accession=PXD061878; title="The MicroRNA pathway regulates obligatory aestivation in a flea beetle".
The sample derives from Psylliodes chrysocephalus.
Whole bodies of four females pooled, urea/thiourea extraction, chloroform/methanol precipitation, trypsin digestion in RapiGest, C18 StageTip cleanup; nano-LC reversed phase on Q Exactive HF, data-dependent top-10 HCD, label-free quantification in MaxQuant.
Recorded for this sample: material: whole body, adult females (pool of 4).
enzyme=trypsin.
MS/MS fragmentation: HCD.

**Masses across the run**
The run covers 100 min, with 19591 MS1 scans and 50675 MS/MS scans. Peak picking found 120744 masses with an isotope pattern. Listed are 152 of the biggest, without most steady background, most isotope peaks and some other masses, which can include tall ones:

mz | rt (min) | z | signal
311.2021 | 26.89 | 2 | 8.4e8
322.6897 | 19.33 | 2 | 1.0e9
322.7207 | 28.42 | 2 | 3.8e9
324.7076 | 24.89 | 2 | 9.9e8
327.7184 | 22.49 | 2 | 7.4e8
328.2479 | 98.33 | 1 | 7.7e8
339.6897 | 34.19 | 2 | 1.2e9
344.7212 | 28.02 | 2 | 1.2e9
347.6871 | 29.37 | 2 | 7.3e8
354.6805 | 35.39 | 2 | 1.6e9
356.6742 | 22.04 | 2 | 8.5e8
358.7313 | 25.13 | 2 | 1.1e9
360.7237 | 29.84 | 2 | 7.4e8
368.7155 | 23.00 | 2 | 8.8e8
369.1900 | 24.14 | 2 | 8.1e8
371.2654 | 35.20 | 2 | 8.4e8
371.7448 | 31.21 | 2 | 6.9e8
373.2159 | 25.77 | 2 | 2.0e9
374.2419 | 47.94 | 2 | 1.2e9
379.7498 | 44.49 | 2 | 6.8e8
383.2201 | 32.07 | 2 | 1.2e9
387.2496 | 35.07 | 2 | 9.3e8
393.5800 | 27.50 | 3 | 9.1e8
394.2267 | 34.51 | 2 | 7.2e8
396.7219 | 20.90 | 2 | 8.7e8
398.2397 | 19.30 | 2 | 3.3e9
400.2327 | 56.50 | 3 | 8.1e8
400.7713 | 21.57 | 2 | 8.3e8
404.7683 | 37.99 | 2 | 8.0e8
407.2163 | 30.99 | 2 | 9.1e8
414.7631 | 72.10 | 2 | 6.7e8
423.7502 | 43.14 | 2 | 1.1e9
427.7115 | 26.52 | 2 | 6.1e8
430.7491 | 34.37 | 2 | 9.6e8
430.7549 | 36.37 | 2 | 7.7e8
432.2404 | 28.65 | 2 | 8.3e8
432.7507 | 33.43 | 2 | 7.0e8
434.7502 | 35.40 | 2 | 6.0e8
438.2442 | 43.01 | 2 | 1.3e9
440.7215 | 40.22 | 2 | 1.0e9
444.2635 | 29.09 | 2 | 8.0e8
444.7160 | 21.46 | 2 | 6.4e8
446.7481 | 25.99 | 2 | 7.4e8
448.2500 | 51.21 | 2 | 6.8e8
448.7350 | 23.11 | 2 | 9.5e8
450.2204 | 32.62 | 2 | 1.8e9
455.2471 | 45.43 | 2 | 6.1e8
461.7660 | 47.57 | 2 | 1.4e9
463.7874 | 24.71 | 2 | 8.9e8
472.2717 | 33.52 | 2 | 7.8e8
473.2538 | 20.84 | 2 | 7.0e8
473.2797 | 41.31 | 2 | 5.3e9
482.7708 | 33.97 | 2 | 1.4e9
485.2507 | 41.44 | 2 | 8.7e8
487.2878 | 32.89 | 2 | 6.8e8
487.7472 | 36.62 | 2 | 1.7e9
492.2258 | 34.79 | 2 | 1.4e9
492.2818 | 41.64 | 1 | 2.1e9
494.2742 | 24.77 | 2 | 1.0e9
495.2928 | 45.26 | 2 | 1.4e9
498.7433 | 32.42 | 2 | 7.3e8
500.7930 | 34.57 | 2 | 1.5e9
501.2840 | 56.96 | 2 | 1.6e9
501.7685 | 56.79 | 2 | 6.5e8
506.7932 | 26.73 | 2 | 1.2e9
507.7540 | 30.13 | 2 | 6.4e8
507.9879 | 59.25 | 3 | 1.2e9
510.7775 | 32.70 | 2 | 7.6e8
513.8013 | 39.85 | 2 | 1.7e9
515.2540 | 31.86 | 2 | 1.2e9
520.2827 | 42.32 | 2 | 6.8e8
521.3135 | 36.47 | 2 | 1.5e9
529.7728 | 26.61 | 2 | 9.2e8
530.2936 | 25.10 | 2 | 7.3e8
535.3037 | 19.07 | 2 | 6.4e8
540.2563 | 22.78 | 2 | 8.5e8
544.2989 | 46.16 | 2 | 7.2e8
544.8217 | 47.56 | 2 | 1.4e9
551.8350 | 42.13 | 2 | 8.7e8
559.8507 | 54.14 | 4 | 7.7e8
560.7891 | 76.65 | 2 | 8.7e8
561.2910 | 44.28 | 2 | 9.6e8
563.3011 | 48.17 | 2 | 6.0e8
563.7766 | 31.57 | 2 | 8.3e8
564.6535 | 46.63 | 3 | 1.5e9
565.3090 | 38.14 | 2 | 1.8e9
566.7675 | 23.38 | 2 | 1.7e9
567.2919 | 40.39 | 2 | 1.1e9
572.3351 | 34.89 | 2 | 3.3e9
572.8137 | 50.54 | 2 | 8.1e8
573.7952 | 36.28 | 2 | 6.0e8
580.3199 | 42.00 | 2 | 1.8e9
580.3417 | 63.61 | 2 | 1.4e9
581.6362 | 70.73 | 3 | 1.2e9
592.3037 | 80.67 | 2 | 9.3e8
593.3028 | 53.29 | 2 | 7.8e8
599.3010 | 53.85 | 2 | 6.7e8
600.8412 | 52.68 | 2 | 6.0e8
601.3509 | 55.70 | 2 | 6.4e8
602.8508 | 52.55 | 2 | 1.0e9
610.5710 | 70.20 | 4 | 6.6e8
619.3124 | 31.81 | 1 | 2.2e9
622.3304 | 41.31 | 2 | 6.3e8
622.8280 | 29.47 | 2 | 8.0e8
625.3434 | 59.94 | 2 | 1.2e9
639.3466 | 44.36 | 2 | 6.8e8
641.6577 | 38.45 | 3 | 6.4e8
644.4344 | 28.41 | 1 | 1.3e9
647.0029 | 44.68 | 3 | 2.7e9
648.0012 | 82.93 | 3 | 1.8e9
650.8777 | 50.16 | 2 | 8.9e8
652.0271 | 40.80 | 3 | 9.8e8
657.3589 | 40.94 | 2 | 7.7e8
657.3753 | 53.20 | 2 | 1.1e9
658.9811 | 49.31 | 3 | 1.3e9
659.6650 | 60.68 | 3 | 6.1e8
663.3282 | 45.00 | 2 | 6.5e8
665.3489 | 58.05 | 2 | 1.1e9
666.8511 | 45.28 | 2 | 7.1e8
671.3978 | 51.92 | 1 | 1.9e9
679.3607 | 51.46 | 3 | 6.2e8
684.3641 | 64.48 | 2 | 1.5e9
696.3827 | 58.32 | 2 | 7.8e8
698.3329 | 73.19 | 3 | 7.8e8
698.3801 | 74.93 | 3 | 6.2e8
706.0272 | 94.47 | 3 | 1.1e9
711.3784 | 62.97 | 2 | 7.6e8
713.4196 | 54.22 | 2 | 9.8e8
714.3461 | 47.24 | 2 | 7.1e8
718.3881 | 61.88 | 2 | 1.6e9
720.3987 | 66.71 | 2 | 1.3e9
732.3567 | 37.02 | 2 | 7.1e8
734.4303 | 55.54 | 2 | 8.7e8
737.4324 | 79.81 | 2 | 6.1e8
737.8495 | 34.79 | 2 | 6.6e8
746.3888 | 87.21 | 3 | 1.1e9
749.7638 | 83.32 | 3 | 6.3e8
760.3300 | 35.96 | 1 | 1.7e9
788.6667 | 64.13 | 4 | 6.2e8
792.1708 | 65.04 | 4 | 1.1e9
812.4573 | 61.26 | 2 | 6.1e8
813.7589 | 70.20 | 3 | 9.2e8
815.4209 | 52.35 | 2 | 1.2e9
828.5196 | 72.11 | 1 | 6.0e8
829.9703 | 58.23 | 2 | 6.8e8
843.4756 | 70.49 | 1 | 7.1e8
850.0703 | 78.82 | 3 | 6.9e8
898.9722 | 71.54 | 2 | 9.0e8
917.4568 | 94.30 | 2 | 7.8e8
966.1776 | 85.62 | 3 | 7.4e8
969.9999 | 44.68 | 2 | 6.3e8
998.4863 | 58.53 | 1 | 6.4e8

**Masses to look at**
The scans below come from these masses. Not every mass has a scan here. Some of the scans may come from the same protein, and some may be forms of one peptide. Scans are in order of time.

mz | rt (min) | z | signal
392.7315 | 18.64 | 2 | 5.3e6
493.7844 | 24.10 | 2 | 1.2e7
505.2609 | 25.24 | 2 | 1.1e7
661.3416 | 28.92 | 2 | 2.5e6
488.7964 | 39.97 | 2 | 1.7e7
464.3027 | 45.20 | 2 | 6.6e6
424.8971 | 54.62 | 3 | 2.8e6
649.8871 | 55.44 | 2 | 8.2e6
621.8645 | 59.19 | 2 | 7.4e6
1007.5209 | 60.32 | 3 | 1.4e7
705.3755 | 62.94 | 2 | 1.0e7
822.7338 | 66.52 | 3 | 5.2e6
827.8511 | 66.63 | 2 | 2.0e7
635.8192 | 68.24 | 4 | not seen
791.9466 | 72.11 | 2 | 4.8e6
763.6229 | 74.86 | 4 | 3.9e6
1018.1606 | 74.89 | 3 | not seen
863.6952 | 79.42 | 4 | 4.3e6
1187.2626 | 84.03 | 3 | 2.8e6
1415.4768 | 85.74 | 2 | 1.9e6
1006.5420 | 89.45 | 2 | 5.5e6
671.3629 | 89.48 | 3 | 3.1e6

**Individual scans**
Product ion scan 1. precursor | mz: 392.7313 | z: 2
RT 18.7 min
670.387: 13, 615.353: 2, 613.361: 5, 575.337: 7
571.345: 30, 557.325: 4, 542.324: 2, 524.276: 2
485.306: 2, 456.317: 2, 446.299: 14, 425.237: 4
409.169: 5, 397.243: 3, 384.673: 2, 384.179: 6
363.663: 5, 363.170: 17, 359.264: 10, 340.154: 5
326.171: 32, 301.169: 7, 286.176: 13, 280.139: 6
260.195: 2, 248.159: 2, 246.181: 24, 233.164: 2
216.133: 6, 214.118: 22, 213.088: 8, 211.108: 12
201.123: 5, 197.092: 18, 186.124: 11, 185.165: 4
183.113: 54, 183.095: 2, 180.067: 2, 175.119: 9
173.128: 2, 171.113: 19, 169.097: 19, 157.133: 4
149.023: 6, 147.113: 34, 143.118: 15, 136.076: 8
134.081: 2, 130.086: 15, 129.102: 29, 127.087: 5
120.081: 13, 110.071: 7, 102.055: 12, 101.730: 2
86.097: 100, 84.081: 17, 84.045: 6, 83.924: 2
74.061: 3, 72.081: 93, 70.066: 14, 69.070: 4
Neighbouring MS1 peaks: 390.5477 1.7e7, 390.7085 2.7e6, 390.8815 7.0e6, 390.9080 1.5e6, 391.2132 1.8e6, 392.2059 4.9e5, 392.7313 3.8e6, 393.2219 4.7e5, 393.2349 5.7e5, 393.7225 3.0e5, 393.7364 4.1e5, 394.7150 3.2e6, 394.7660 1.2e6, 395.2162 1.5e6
Peptide call: VNPDLVK, probable, 95%
Peak labels: 147.113: y1; 246.181: y2; 359.264: y3; 571.345: y5; 286.176: y5(2+); 214.118: b2; 129.102: y1-18; 130.086: y1-17; 197.092: b2-17; 409.169: b4-17; 186.124: a2; 213.088: int PD; 326.171: int PDL; 425.237: int PDLV; 70.066: imm P; 72.081: imm V; 84.081: imm K-17; 86.097: imm L/I

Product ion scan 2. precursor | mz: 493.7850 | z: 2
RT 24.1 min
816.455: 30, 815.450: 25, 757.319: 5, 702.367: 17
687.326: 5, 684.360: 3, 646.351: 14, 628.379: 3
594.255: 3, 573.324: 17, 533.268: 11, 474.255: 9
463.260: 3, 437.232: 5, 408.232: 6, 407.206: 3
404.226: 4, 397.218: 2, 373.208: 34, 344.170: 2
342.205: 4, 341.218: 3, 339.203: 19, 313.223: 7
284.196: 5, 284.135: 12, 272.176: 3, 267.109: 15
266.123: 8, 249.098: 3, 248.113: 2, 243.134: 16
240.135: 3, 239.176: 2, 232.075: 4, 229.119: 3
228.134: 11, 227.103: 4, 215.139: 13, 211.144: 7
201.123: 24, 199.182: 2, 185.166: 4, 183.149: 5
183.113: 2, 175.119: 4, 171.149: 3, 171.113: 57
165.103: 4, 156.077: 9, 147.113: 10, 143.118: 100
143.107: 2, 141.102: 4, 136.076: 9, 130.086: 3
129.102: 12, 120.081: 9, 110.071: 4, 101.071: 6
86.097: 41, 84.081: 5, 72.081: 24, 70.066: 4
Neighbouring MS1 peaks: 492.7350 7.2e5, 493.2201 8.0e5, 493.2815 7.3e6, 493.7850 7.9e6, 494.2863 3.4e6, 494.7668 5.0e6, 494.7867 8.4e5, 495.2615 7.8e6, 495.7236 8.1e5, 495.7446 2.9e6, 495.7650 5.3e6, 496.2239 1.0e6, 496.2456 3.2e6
Peptide call: AVGLIETQR, probable, 90%
Peak labels: 175.119: y1; 404.226: y3; 533.268: y4; 646.351: y5; 816.455: y7; 171.113: b2; 228.134: b3; 341.218: b4; 143.118: a2; 313.223: a4; 215.139: int IE-28; 243.134: int IE; 72.081: imm V; 86.097: imm L/I; 101.071: imm Q
Probable co-eluting peptide: AVLEVTPEK (2+, m/z 493.28): 147.113: y1; 284.196: b3; 373.208: y3; 474.255: y4; 573.324: y5; 702.367: y6; 815.450: y7

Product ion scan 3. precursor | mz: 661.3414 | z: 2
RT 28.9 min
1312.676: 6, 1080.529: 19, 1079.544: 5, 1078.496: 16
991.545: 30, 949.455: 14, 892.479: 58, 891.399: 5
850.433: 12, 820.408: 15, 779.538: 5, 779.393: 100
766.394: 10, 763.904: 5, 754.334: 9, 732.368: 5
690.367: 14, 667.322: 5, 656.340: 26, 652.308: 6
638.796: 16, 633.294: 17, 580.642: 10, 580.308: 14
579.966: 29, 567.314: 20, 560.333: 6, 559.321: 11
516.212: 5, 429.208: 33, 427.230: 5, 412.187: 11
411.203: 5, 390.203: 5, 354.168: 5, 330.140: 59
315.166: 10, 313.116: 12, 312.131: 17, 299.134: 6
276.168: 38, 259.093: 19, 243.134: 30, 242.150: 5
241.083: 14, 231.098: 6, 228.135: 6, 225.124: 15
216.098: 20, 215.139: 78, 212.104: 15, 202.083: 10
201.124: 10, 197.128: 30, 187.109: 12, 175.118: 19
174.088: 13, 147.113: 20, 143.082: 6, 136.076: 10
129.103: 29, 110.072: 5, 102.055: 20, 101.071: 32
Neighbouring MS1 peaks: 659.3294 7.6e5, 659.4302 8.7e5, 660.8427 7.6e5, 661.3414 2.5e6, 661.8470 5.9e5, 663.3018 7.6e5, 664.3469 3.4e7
Peptide call: NSQVLPDGTYVK at M+1, secure, 99%
Peak labels: 147.113: y1; 567.314: y5; 779.393: y7; 390.203: y7(2+); 892.479: y8; 991.545: y9; 202.083: b2; 330.140: b3; 429.208: b4; 129.103: y1-18; 312.131: b3-18; 313.116: b3-17; 411.203: b4-18; 412.187: b4-17; 174.088: a2; 315.166: int SQV; 101.071: imm Q; 136.076: imm Y

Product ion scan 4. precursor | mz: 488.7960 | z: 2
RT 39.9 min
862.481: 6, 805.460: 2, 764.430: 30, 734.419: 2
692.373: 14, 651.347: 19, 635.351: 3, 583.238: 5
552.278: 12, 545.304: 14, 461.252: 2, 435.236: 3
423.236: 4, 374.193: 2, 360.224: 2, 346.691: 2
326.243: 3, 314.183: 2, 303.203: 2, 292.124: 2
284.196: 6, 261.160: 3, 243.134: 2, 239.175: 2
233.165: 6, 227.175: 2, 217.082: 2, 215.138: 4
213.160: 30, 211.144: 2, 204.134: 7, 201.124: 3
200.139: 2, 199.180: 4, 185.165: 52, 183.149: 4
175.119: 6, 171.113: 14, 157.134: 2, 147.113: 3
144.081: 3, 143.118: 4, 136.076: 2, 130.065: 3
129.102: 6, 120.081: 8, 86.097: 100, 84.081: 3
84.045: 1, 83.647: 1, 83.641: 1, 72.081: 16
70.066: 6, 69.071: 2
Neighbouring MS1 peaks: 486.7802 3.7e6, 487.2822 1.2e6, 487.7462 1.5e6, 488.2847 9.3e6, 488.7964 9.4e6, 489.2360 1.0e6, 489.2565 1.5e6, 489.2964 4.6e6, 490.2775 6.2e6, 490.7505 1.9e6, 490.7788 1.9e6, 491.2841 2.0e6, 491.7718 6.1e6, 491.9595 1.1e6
Peptide call: VIIVETFR, secure, 98%
Peak labels: 175.119: y1; 423.236: y3; 552.278: y4; 651.347: y5; 764.430: y6; 213.160: b2; 326.243: b3; 185.165: a2; 199.180: int II-28; 227.175: int II; 72.081: imm V; 84.045: imm E-18; 86.097: imm L/I; 120.081: imm F

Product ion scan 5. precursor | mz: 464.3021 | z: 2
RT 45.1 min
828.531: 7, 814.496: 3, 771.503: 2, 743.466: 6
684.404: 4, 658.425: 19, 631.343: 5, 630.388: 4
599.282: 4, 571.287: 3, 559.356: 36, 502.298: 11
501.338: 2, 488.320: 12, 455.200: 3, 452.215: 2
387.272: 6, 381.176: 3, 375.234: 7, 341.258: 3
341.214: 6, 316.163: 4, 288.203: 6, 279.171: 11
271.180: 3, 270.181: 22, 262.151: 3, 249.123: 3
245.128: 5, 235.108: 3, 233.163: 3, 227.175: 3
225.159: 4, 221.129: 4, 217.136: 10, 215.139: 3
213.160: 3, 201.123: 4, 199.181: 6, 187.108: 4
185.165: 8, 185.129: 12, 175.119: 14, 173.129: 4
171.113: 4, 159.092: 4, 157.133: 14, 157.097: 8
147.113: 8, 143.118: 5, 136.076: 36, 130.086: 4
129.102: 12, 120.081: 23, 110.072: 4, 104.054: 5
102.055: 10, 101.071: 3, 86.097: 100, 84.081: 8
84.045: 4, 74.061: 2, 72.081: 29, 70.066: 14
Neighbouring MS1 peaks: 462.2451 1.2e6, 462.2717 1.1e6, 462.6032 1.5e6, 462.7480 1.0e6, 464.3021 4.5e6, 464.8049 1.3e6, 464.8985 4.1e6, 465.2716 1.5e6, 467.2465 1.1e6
Peptide call: VGLVAIISR, favoured, 80%; VGIVAIISR, outside chance, 15%
Leucine and isoleucine cannot be told apart here.
Peak labels (first sequence): 175.119: y1; 262.151: y2; 375.234: y3; 488.320: y4; 559.356: y5; 658.425: y6; 771.503: y7; 828.531: y8; 157.097: b2; 270.181: b3; 129.102: a2; 143.118: int GL-28; 157.133: int AI-28; 171.113: int GL; 173.129: int IS-28; 185.129: int AI; 185.165: int LV-28; 199.181: int II-28; 201.123: int IS; 213.160: int LV; 227.175: int II; 72.081: imm V; 86.097: imm L/I

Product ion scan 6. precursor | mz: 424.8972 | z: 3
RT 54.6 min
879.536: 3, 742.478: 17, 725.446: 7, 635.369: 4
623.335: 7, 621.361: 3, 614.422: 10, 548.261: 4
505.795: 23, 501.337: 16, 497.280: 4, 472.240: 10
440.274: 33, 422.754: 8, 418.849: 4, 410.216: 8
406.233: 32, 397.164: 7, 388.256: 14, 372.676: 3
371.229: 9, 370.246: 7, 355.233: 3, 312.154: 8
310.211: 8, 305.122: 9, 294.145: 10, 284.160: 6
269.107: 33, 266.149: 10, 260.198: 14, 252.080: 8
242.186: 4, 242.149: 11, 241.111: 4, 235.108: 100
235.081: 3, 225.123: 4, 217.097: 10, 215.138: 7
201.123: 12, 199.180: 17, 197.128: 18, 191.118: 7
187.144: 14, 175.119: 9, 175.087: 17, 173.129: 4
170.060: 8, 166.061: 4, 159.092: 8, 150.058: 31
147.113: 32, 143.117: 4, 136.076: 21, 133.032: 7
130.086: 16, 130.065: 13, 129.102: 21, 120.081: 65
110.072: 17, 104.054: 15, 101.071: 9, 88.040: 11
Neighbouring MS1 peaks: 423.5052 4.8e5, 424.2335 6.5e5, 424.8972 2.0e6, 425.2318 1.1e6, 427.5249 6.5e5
Peptide call: DFMHQLIQIK, secure, 99%
Peak labels: 147.113: y1; 260.198: y2; 388.256: y3; 501.337: y4; 614.422: y5; 742.478: y6; 879.536: y7; 440.274: y7(2+); 505.795: y8(2+); 129.102: y1-18; 130.086: y1-17; 242.186: y2-18; 370.246: y3-18; 371.229: y3-17; 725.446: y6-17; 497.280: y8-17(2+); 88.040: a1; 235.108: a2; 241.111: int MH-28; 242.149: int QL; 269.107: int MH; 355.233: int QLI; 397.164: int MHQ; 101.071: imm Q; 104.054: imm M; 110.072: imm H; 120.081: imm F

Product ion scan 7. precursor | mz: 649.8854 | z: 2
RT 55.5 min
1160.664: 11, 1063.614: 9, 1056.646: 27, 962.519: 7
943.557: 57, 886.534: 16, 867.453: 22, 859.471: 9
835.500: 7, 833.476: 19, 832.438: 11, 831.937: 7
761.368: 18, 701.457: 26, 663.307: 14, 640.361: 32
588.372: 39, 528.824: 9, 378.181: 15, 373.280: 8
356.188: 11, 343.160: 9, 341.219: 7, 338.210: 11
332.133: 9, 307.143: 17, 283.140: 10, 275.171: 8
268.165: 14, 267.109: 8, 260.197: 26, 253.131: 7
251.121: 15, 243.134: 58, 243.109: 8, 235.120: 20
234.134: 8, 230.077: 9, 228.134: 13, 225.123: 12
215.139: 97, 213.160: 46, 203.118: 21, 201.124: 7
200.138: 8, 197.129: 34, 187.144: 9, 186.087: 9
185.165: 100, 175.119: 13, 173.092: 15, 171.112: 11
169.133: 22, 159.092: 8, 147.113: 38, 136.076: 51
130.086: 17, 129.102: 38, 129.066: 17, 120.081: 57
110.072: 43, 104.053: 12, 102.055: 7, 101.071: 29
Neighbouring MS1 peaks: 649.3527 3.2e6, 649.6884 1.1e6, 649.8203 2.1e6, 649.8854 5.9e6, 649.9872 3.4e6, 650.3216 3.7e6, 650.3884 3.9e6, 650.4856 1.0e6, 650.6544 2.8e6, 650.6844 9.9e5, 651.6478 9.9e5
Peptide call: EILGGQLGSAILK, secure, 99%
Peak labels: 147.113: y1; 260.197: y2; 373.280: y3; 588.372: y6; 701.457: y7; 886.534: y9; 943.557: y10; 1056.646: y11; 528.824: y11(2+); 243.134: b2; 129.102: y1-18; 130.086: y1-17; 225.123: b2-18; 338.210: b3-18; 102.055: a1; 215.139: a2; 228.134: int LGG; 243.109: int GGQ; 341.219: int ILGG; 101.071: imm Q

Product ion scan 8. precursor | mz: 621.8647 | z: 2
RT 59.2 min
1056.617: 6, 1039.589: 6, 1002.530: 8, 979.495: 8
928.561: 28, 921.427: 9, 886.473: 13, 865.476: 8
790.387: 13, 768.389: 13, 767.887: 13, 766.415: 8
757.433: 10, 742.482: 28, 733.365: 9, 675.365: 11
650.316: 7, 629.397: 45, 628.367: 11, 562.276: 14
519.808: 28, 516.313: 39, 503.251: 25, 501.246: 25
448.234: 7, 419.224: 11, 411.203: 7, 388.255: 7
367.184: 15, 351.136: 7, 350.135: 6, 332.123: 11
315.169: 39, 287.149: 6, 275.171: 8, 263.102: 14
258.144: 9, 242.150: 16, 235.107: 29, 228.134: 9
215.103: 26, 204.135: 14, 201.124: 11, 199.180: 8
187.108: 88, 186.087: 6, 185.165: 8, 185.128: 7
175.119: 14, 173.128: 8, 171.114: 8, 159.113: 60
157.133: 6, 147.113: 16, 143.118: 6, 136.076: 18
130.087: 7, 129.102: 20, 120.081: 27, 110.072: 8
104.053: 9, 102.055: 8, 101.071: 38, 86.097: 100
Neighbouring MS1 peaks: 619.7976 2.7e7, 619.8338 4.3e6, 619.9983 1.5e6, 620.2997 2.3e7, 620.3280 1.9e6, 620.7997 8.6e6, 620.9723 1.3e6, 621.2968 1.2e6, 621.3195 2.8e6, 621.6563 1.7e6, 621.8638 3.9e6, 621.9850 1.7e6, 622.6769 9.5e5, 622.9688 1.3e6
Peptide call: SVQWIIGALQK, secure, 99%
Peak labels: 147.113: y1; 275.171: y2; 388.255: y3; 516.313: y5; 629.397: y6; 742.482: y7; 928.561: y8; 1056.617: y9; 187.108: b2; 315.169: b3; 501.246: b4; 129.102: y1-18; 130.087: y1-17; 258.144: y2-17; 1039.589: y9-17; 159.113: a2; 143.118: int IG-28; 157.133: int AL-28; 171.114: int IG; 185.128: int AL; 228.134: int VQ; 242.150: int LQ; 86.097: imm L/I; 101.071: imm Q

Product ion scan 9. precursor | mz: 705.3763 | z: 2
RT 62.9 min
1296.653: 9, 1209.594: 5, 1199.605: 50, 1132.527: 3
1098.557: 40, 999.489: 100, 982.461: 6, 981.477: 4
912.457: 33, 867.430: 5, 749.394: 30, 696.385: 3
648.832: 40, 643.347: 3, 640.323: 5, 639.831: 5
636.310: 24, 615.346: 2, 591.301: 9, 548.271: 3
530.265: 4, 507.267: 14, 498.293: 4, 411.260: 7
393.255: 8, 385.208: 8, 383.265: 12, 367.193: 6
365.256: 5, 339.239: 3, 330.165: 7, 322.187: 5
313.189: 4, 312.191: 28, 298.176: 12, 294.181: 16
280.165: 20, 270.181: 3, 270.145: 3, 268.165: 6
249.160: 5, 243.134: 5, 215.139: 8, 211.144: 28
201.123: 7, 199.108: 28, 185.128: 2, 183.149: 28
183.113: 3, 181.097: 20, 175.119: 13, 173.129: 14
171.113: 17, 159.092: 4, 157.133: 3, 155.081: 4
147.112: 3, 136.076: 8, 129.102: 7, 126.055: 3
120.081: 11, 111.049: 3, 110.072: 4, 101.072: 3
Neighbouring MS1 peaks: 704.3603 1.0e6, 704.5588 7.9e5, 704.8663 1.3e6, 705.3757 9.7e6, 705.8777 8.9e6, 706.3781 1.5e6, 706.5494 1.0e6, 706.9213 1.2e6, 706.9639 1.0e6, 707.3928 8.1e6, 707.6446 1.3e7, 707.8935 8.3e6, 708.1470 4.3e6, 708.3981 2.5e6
Peptide call: LPTVSYLENAFR, secure, 99%
Peak labels: 175.119: y1; 322.187: y2; 507.267: y4; 636.310: y5; 749.394: y6; 912.457: y7; 999.489: y8; 1098.557: y9; 1199.605: y10; 1296.653: y11; 648.832: y11(2+); 211.144: b2; 312.191: b3; 411.260: b4; 498.293: b5; 981.477: y8-18; 982.461: y8-17; 591.301: y10-18(2+); 639.831: y11-18(2+); 640.323: y11-17(2+); 294.181: b3-18; 643.347: b6-18; 183.149: a2; 383.265: a4; 171.113: int PT-28; 173.129: int TV-28; 181.097: int PT-18; 183.113: int TV-18; 199.108: int PT; 201.123: int TV; 215.139: int LE-28; 243.134: int LE; 280.165: int PTV-18; 298.176: int PTV; 385.208: int PTVS; 548.271: int PTVSY; 120.081: imm F; 136.076: imm Y

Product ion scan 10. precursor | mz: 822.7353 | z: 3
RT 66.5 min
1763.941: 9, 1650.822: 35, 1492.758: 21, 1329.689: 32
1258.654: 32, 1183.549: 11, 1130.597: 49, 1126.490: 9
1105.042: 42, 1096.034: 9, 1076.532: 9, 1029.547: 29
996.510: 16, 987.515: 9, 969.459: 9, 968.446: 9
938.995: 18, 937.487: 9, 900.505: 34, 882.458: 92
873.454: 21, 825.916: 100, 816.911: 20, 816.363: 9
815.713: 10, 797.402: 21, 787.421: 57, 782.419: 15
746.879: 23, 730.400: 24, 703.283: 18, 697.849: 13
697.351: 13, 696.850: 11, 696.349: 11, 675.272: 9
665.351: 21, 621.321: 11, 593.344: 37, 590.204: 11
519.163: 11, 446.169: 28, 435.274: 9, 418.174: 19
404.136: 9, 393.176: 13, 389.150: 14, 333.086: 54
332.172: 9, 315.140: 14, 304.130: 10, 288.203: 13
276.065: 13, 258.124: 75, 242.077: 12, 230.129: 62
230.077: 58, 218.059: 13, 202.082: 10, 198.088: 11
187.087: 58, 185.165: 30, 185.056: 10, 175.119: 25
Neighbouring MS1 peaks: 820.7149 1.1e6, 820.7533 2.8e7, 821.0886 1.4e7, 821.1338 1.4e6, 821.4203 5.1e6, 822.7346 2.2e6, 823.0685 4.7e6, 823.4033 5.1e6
Peptide call: AWGC(cam)DIIGTYAQTELGHGTFIR, secure, 99%
Peak labels: 175.119: y1; 288.203: y2; 435.274: y3; 593.344: y5; 730.400: y6; 787.421: y7; 900.505: y8; 1029.547: y9; 1130.597: y10; 1258.654: y11; 1329.689: y12; 665.351: y12(2+); 1492.758: y13; 746.879: y13(2+); 797.402: y14(2+); 1650.822: y15; 825.916: y15(2+); 882.458: y16(2+); 938.995: y17(2+); 996.510: y18(2+); 1076.532: y19(2+); 1105.042: y20(2+); 258.124: b2; 315.140: b3; 590.204: b5; 703.283: b6; 816.363: b7; 621.321: y11-17(2+); 816.911: y15-18(2+); 873.454: y16-18(2+); 987.515: y18-18(2+); 1096.034: y20-18(2+); 230.129: a2; 218.059: int GC(cam); 276.065: int C(cam)D; 333.086: int GC(cam)D; 389.150: int C(cam)DI; 393.176: int GTYA; 404.136: int WGC(cam); 446.169: int GC(cam)DI; 519.163: int WGC(cam)D

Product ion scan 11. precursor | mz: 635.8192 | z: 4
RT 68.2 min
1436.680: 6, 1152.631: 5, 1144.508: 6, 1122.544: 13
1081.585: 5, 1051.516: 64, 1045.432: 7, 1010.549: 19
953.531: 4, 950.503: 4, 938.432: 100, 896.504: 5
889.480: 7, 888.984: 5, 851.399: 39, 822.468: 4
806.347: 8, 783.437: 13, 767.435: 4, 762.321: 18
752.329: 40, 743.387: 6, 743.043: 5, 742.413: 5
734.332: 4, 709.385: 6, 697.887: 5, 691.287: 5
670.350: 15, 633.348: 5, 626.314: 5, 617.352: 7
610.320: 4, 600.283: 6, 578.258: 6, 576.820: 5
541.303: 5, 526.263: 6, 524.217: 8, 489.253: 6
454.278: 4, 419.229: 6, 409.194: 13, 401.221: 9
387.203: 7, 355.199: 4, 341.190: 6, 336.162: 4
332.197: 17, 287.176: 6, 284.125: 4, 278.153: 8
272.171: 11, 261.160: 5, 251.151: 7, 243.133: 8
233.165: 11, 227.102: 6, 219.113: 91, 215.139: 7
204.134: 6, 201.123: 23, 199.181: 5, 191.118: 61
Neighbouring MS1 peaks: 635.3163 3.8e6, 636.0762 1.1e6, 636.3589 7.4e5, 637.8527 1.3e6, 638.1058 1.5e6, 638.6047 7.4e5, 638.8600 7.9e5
Peptide call: KWDTC(cam)APEGVLEAAGGLLTDIHGK at M+2, probable, 90%
Peak labels: 204.134: y2; 341.190: y3; 454.278: y4; 670.350: y6; 783.437: y7; 896.504: y8; 953.531: y9; 1010.549: y10; 1081.585: y11; 541.303: y11(2+); 1152.631: y12; 576.820: y12(2+); 697.887: y14(2+); 888.984: y18(2+); 691.287: b5; 762.321: b6; 1045.432: b9; 1144.508: b10; 734.332: a6; 889.480: y18(2+) 13C

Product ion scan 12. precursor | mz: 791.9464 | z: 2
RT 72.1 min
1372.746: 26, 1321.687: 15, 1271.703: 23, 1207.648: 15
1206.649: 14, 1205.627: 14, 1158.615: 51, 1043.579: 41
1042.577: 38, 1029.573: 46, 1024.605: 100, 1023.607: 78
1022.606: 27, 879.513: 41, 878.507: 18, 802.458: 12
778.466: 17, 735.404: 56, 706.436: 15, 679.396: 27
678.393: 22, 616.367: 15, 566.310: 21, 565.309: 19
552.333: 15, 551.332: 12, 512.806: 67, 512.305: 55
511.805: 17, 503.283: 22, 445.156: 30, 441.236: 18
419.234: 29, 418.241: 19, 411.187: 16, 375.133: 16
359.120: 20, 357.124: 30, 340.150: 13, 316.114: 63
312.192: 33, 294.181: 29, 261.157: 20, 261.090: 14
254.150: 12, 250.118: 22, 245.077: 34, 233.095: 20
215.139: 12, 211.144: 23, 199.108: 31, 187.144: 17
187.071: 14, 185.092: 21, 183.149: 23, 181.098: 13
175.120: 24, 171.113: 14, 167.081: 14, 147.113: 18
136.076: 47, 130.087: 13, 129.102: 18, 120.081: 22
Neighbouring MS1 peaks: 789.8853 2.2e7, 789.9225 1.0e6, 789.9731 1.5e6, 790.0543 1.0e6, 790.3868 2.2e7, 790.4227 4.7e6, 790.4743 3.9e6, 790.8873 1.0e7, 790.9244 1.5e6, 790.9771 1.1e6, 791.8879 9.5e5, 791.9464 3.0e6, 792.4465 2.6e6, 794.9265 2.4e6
Peptide call: IPTIEGGLWLNLEK, secure, 99%
Peak labels: 147.113: y1; 503.283: y4; 616.367: y5; 1029.573: y9; 1158.615: y10; 1271.703: y11; 1372.746: y12; 735.404: y13(2+); 211.144: b2; 312.192: b3; 129.102: y1-18; 130.087: y1-17; 294.181: b3-18; 183.149: a2; 441.236: int PTIE

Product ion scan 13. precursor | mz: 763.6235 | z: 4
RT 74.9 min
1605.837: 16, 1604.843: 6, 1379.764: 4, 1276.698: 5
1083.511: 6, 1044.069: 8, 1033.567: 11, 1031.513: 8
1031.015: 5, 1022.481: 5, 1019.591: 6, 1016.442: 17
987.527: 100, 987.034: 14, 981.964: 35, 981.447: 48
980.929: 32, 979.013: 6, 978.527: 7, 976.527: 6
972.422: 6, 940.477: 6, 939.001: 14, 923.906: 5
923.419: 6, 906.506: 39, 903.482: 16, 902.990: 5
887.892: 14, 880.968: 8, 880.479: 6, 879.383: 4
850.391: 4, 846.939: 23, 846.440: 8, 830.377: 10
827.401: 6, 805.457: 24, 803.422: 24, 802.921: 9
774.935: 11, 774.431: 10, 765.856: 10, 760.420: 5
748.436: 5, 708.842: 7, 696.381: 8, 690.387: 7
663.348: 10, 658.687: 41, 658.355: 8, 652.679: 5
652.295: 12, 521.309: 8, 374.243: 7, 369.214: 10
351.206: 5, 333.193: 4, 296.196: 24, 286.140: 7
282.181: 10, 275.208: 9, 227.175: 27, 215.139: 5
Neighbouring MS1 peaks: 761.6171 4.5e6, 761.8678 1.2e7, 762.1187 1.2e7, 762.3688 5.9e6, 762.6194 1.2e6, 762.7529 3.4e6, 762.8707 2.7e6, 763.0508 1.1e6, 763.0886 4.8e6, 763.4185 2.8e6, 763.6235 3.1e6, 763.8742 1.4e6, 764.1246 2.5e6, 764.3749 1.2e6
Peptide call: DFSHFVNHVGYINEDADAITGNLFNLK at M+1, secure, 99%
Peak labels: 374.243: y3; 521.309: y4; 748.436: y6; 805.457: y7; 906.506: y8; 1019.591: y9; 1276.698: y12; 1083.511: b9; 652.295: b11(2+); 708.842: b12(2+); 765.856: b13(2+); 830.377: b14(2+); 887.892: b15(2+); 923.419: b16(2+); 980.929: b17(2+); 1016.442: b18(2+); 879.383: b15-17(2+); 972.422: b17-17(2+)

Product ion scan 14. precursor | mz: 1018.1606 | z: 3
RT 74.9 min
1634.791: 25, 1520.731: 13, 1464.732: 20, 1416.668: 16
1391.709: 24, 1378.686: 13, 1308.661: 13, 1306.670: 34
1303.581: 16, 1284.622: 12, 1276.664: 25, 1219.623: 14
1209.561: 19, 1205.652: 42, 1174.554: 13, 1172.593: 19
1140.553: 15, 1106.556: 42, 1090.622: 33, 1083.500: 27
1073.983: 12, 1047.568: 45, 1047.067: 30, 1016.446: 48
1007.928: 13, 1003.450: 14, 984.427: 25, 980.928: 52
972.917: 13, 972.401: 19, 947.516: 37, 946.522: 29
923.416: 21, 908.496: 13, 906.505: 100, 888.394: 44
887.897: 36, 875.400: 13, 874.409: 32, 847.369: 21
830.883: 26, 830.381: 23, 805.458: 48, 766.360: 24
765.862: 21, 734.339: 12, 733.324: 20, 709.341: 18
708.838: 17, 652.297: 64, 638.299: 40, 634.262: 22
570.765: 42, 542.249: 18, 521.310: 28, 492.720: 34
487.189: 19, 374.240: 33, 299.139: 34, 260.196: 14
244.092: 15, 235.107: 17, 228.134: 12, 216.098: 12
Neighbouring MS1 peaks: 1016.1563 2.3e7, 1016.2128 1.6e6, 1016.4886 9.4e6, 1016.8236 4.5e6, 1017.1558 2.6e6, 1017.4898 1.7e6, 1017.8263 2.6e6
Peptide call: DFSHFVNHVGYINEDADAITGNLFNLK at M+2, secure, 99%
Peak labels: 260.196: y2; 374.240: y3; 521.310: y4; 805.458: y7; 906.505: y8; 1090.622: y10; 1205.652: y11; 1391.709: y13; 1634.791: y15; 487.189: b4; 634.262: b5; 733.324: b6; 847.369: b7; 984.427: b8; 492.720: b8(2+); 1083.500: b9; 542.249: b9(2+); 570.765: b10(2+); 1303.581: b11; 652.297: b11(2+); 1416.668: b12; 708.838: b12(2+); 765.862: b13(2+); 830.381: b14(2+); 887.897: b15(2+); 923.416: b16(2+); 980.928: b17(2+); 1016.446: b18(2+); 972.401: b17-17(2+); 1007.928: b18-17(2+); 235.107: a2; 216.098: int NE-28; 228.134: int IN; 244.092: int NE; 709.341: b12(2+) 13C; 766.360: b13(2+) 13C; 830.883: b14(2+) 13C; 888.394: b15(2+) 13C

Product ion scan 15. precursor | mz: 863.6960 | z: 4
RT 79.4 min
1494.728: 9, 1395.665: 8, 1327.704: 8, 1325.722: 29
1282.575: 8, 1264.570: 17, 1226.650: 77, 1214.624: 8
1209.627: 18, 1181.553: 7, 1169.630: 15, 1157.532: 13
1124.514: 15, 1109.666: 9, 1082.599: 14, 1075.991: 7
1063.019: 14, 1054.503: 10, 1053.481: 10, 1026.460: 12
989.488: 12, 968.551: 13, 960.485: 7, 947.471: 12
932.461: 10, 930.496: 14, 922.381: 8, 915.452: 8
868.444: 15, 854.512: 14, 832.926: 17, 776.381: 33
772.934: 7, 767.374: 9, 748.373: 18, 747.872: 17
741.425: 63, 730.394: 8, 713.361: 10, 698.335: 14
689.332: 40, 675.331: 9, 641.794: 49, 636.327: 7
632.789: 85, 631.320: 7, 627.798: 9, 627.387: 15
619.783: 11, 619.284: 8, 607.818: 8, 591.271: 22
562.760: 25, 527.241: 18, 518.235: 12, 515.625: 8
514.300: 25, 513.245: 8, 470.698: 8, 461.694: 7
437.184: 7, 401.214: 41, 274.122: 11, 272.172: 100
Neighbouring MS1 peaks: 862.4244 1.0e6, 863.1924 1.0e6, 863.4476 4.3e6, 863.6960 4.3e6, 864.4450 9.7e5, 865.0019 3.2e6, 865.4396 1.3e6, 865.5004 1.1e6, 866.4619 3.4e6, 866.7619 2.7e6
Peptide call: AAYHHGDTSLAGTIVGLAQNFVGSNNINLLEPR at M+2, secure, 99%
Peak labels: 272.172: y2; 401.214: y3; 514.300: y4; 627.387: y5; 741.425: y6; 854.512: y7; 968.551: y8; 1082.599: y9; 1169.630: y10; 1226.650: y11; 1325.722: y12; 470.698: b9(2+); 1053.481: b10; 527.241: b10(2+); 1124.514: b11; 562.760: b11(2+); 591.271: b12(2+); 1282.575: b13; 641.794: b13(2+); 1395.665: b14; 698.335: b14(2+); 1494.728: b15; 747.872: b15(2+); 776.381: b16(2+); 832.926: b17(2+); 868.444: b18(2+); 932.461: b19(2+); 989.488: b20(2+); 1063.019: b21(2+); 1209.627: y11-17; 922.381: b9-18; 461.694: b9-18(2+); 518.235: b10-18(2+); 1264.570: b13-18; 632.789: b13-18(2+); 689.332: b14-18(2+); 767.374: b16-18(2+); 1054.503: b21-17(2+); 748.373: b15(2+) 13C

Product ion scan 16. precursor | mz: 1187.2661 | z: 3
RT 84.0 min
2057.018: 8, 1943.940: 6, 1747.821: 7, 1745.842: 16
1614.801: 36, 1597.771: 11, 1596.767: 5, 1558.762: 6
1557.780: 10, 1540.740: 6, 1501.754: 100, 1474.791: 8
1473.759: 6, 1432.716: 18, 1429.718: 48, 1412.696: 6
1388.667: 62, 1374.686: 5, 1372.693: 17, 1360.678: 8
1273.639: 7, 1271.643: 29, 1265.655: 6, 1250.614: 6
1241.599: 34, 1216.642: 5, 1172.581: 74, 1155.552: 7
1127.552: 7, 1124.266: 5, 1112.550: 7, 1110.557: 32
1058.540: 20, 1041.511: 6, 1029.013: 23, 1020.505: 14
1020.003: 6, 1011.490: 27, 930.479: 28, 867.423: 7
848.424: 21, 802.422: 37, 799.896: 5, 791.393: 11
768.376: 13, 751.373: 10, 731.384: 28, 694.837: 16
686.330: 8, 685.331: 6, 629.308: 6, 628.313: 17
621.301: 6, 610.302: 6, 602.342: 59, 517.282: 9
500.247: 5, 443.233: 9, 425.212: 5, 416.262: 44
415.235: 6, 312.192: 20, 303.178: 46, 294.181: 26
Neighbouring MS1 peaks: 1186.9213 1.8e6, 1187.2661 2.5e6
Peptide call: DGNPLTLHYVMFIPTLMGQGTVNQQAEWIQR at M+2, secure, 99%
Peak labels: 303.178: y2; 416.262: y3; 602.342: y4; 731.384: y5; 802.422: y6; 930.479: y7; 1058.540: y8; 1172.581: y9; 1271.643: y10; 1372.693: y11; 1429.718: y12; 1557.780: y13; 1614.801: y14; 1745.842: y15; 2057.018: y18; 1029.013: y18(2+); 848.424: b8; 1011.490: b9; 1110.557: b10; 1241.599: b11; 621.301: b11(2+); 1388.667: b12; 694.837: b12(2+); 1501.754: b13; 751.373: b13(2+); 799.896: b14(2+); 1250.614: b23(2+); 1041.511: y8-17; 1155.552: y9-17; 1412.696: y12-17; 1540.740: y13-17; 1597.771: y14-17; 1020.003: y18-18(2+); 1020.505: y18-17(2+); 686.330: b12-17(2+); 791.393: b14-17(2+); 1360.678: a12; 1473.759: a13; 294.181: int PLT-18; 312.192: int PLT; 443.233: int PTLM; 500.247: int AEWI; 628.313: int PTLMGQ

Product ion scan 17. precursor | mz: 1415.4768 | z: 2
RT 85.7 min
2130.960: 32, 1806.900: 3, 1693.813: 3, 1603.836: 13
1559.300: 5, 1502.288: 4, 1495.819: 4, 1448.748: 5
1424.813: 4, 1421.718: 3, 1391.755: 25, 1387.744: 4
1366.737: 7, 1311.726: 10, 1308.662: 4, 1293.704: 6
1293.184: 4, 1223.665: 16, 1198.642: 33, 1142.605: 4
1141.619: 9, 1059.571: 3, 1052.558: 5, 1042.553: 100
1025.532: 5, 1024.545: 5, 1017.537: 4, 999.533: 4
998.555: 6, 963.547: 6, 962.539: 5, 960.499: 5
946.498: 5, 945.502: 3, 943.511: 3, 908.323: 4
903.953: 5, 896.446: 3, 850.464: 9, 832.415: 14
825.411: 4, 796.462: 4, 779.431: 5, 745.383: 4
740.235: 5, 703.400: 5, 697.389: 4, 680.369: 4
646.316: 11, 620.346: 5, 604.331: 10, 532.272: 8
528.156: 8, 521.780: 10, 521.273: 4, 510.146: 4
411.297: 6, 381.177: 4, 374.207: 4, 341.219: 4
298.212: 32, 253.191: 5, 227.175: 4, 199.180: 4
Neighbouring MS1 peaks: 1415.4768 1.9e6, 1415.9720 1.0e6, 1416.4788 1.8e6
Peptide call: no peptide assigned

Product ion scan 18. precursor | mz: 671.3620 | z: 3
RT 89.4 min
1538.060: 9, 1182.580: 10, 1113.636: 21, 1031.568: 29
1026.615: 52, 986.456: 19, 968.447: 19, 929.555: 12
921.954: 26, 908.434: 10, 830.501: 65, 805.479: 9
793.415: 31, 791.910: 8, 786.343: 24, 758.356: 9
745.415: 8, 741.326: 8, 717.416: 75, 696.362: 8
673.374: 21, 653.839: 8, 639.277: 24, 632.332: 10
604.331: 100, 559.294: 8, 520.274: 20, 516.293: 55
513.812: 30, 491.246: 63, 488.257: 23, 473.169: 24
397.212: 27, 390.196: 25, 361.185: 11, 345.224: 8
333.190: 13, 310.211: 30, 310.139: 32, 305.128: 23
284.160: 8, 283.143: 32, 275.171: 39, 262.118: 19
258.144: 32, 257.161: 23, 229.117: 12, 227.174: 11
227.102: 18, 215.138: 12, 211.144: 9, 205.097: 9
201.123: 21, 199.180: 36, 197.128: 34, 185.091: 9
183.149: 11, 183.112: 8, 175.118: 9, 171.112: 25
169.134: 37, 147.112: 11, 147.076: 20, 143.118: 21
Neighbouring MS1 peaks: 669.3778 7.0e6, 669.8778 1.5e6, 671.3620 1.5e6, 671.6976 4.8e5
Peptide call: FGGVYDFLSPVLILTDQK, secure, 99%
Peak labels: 147.112: y1; 275.171: y2; 390.196: y3; 491.246: y4; 604.331: y5; 717.416: y6; 830.501: y7; 929.555: y8; 1026.615: y9; 513.812: y9(2+); 1113.636: y10; 205.097: b2; 262.118: b3; 361.185: b4; 639.277: b6; 786.343: b7; 986.456: b9; 1182.580: b11; 257.161: y2-18; 258.144: y2-17; 968.447: b9-18; 333.190: a4; 169.134: int PV-28; 183.112: int LS-18; 185.091: int SP; 197.128: int PV; 199.180: int LI-28; 201.123: int LS; 215.138: int LT; 227.174: int LI; 284.160: int SPV; 310.211: int PVL

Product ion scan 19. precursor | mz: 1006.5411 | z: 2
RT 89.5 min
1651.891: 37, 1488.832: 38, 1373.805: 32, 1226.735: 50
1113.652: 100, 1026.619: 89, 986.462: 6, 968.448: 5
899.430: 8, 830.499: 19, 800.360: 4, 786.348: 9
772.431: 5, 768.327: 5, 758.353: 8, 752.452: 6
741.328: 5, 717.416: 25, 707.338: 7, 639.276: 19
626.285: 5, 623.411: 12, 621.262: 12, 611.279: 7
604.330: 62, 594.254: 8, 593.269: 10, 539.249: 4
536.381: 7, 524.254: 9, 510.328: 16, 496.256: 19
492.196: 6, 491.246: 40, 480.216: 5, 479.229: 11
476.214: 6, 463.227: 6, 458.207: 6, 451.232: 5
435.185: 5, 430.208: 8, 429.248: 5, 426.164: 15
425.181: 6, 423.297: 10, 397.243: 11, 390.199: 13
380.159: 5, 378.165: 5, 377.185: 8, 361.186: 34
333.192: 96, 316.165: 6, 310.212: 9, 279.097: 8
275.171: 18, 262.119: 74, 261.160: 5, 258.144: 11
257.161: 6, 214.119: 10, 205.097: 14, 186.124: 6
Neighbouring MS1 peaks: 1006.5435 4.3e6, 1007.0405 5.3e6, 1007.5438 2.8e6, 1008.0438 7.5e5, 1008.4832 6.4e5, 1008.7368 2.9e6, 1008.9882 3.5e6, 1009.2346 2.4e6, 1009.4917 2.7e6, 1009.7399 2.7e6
The same neutral mass as scan 18, at another charge and at about the same time. Recurring here: that scan's y2, y3, y4, y5, y6, y7, y9 and y10.
Peptide call: FGGVYDFLSPVLILTDQK, secure, 99%
Peak labels: 275.171: y2; 390.199: y3; 491.246: y4; 604.330: y5; 717.416: y6; 830.499: y7; 1026.619: y9; 1113.652: y10; 1226.735: y11; 1373.805: y12; 1488.832: y13; 1651.891: y14; 205.097: b2; 262.119: b3; 361.186: b4; 524.254: b5; 639.276: b6; 786.348: b7; 899.430: b8; 986.462: b9; 257.161: y2-18; 258.144: y2-17; 621.262: b6-18; 968.448: b9-18; 333.192: a4; 496.256: a5; 611.279: a6; 758.353: a7; 214.119: int GGV; 261.160: int FL; 279.097: int YD; 310.212: int PVL; 378.165: int VYD; 397.243: int LSPV; 423.297: int PVLI; 426.164: int YDF; 435.185: int GVYD; 536.381: int PVLIL; 539.249: int YDFL

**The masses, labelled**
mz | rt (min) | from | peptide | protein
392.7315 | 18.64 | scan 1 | VNPDLVK | Acyl-coenzyme A oxidase (A0A9P0G630)
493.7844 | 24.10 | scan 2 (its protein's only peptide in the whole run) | AVGLIETQR | Transmembrane protein 14C (A0A9P0D597) (rests on one peptide)
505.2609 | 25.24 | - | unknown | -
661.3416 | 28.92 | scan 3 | NSQVLPDGTYVK at M+1 | Acyl-coenzyme A oxidase (A0A9P0G630)
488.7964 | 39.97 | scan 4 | VIIVETFR | Acyl-coenzyme A oxidase (A0A9P0G630)
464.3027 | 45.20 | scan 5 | VGLVAIISR (I or L uncertain) | Cytochrome P450 (A0A9P0CZS2)
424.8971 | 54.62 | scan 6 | DFMHQLIQIK | Cytochrome P450 (A0A9P0CZS2)
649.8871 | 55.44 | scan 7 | EILGGQLGSAILK | Acyl-coenzyme A oxidase (A0A9P0G630)
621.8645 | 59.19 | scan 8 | SVQWIIGALQK | Acyl-coenzyme A oxidase (A0A9P0G630)
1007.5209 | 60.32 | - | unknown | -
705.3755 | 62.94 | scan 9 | LPTVSYLENAFR | Acyl-coenzyme A oxidase (A0A9P0G630)
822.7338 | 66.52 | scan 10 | AWGC(cam)DIIGTYAQTELGHGTFIR | Acyl-coenzyme A oxidase (A0A9P0G630)
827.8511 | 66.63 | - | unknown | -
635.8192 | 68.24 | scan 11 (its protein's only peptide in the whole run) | KWDTC(cam)APEGVLEAAGGLLTDIHGK at M+2 | 3'(2'),5'-bisphosphate nucleotidase 1 (A0A9P0D2V0) (rests on one peptide)
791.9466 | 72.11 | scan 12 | IPTIEGGLWLNLEK | Cytochrome P450 (A0A9P0CZS2)
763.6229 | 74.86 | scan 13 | DFSHFVNHVGYINEDADAITGNLFNLK at M+1 | Cytochrome P450 (A0A9P0CZS2)
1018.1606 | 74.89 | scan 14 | DFSHFVNHVGYINEDADAITGNLFNLK at M+2 | Cytochrome P450 (A0A9P0CZS2)
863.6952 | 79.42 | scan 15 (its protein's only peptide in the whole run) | AAYHHGDTSLAGTIVGLAQNFVGSNNINLLEPR at M+2 | DNA topoisomerase 2 (A0A9P0D6H2) (rests on one peptide)
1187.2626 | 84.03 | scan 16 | DGNPLTLHYVMFIPTLMGQGTVNQQAEWIQR at M+2 | Acyl-coenzyme A oxidase (A0A9P0G630)
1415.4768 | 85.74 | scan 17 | unknown | -
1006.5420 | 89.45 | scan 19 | FGGVYDFLSPVLILTDQK | Cytochrome P450 (A0A9P0CZS2)
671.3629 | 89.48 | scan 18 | FGGVYDFLSPVLILTDQK | Cytochrome P450 (A0A9P0CZS2)

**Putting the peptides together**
- Scans 1, 3, 4, 7, 8, 9, 10 and 16: 8 peptides of Acyl-coenzyme A oxidase (PSYICH_LOCUS4489, A0A9P0G630). These scans cover residues 10-16, 100-165, 273-284, 465-476, 484-494 and 538-545 of its 670 residues.
- Scans 5, 6, 12, 13, 14, 18 and 19: 5 peptides of Cytochrome P450 (PSYICH_LOCUS12039, A0A9P0CZS2). These scans cover residues 73-90, 99-125, 271-280, 467-475 and 495-508 of its 509 residues.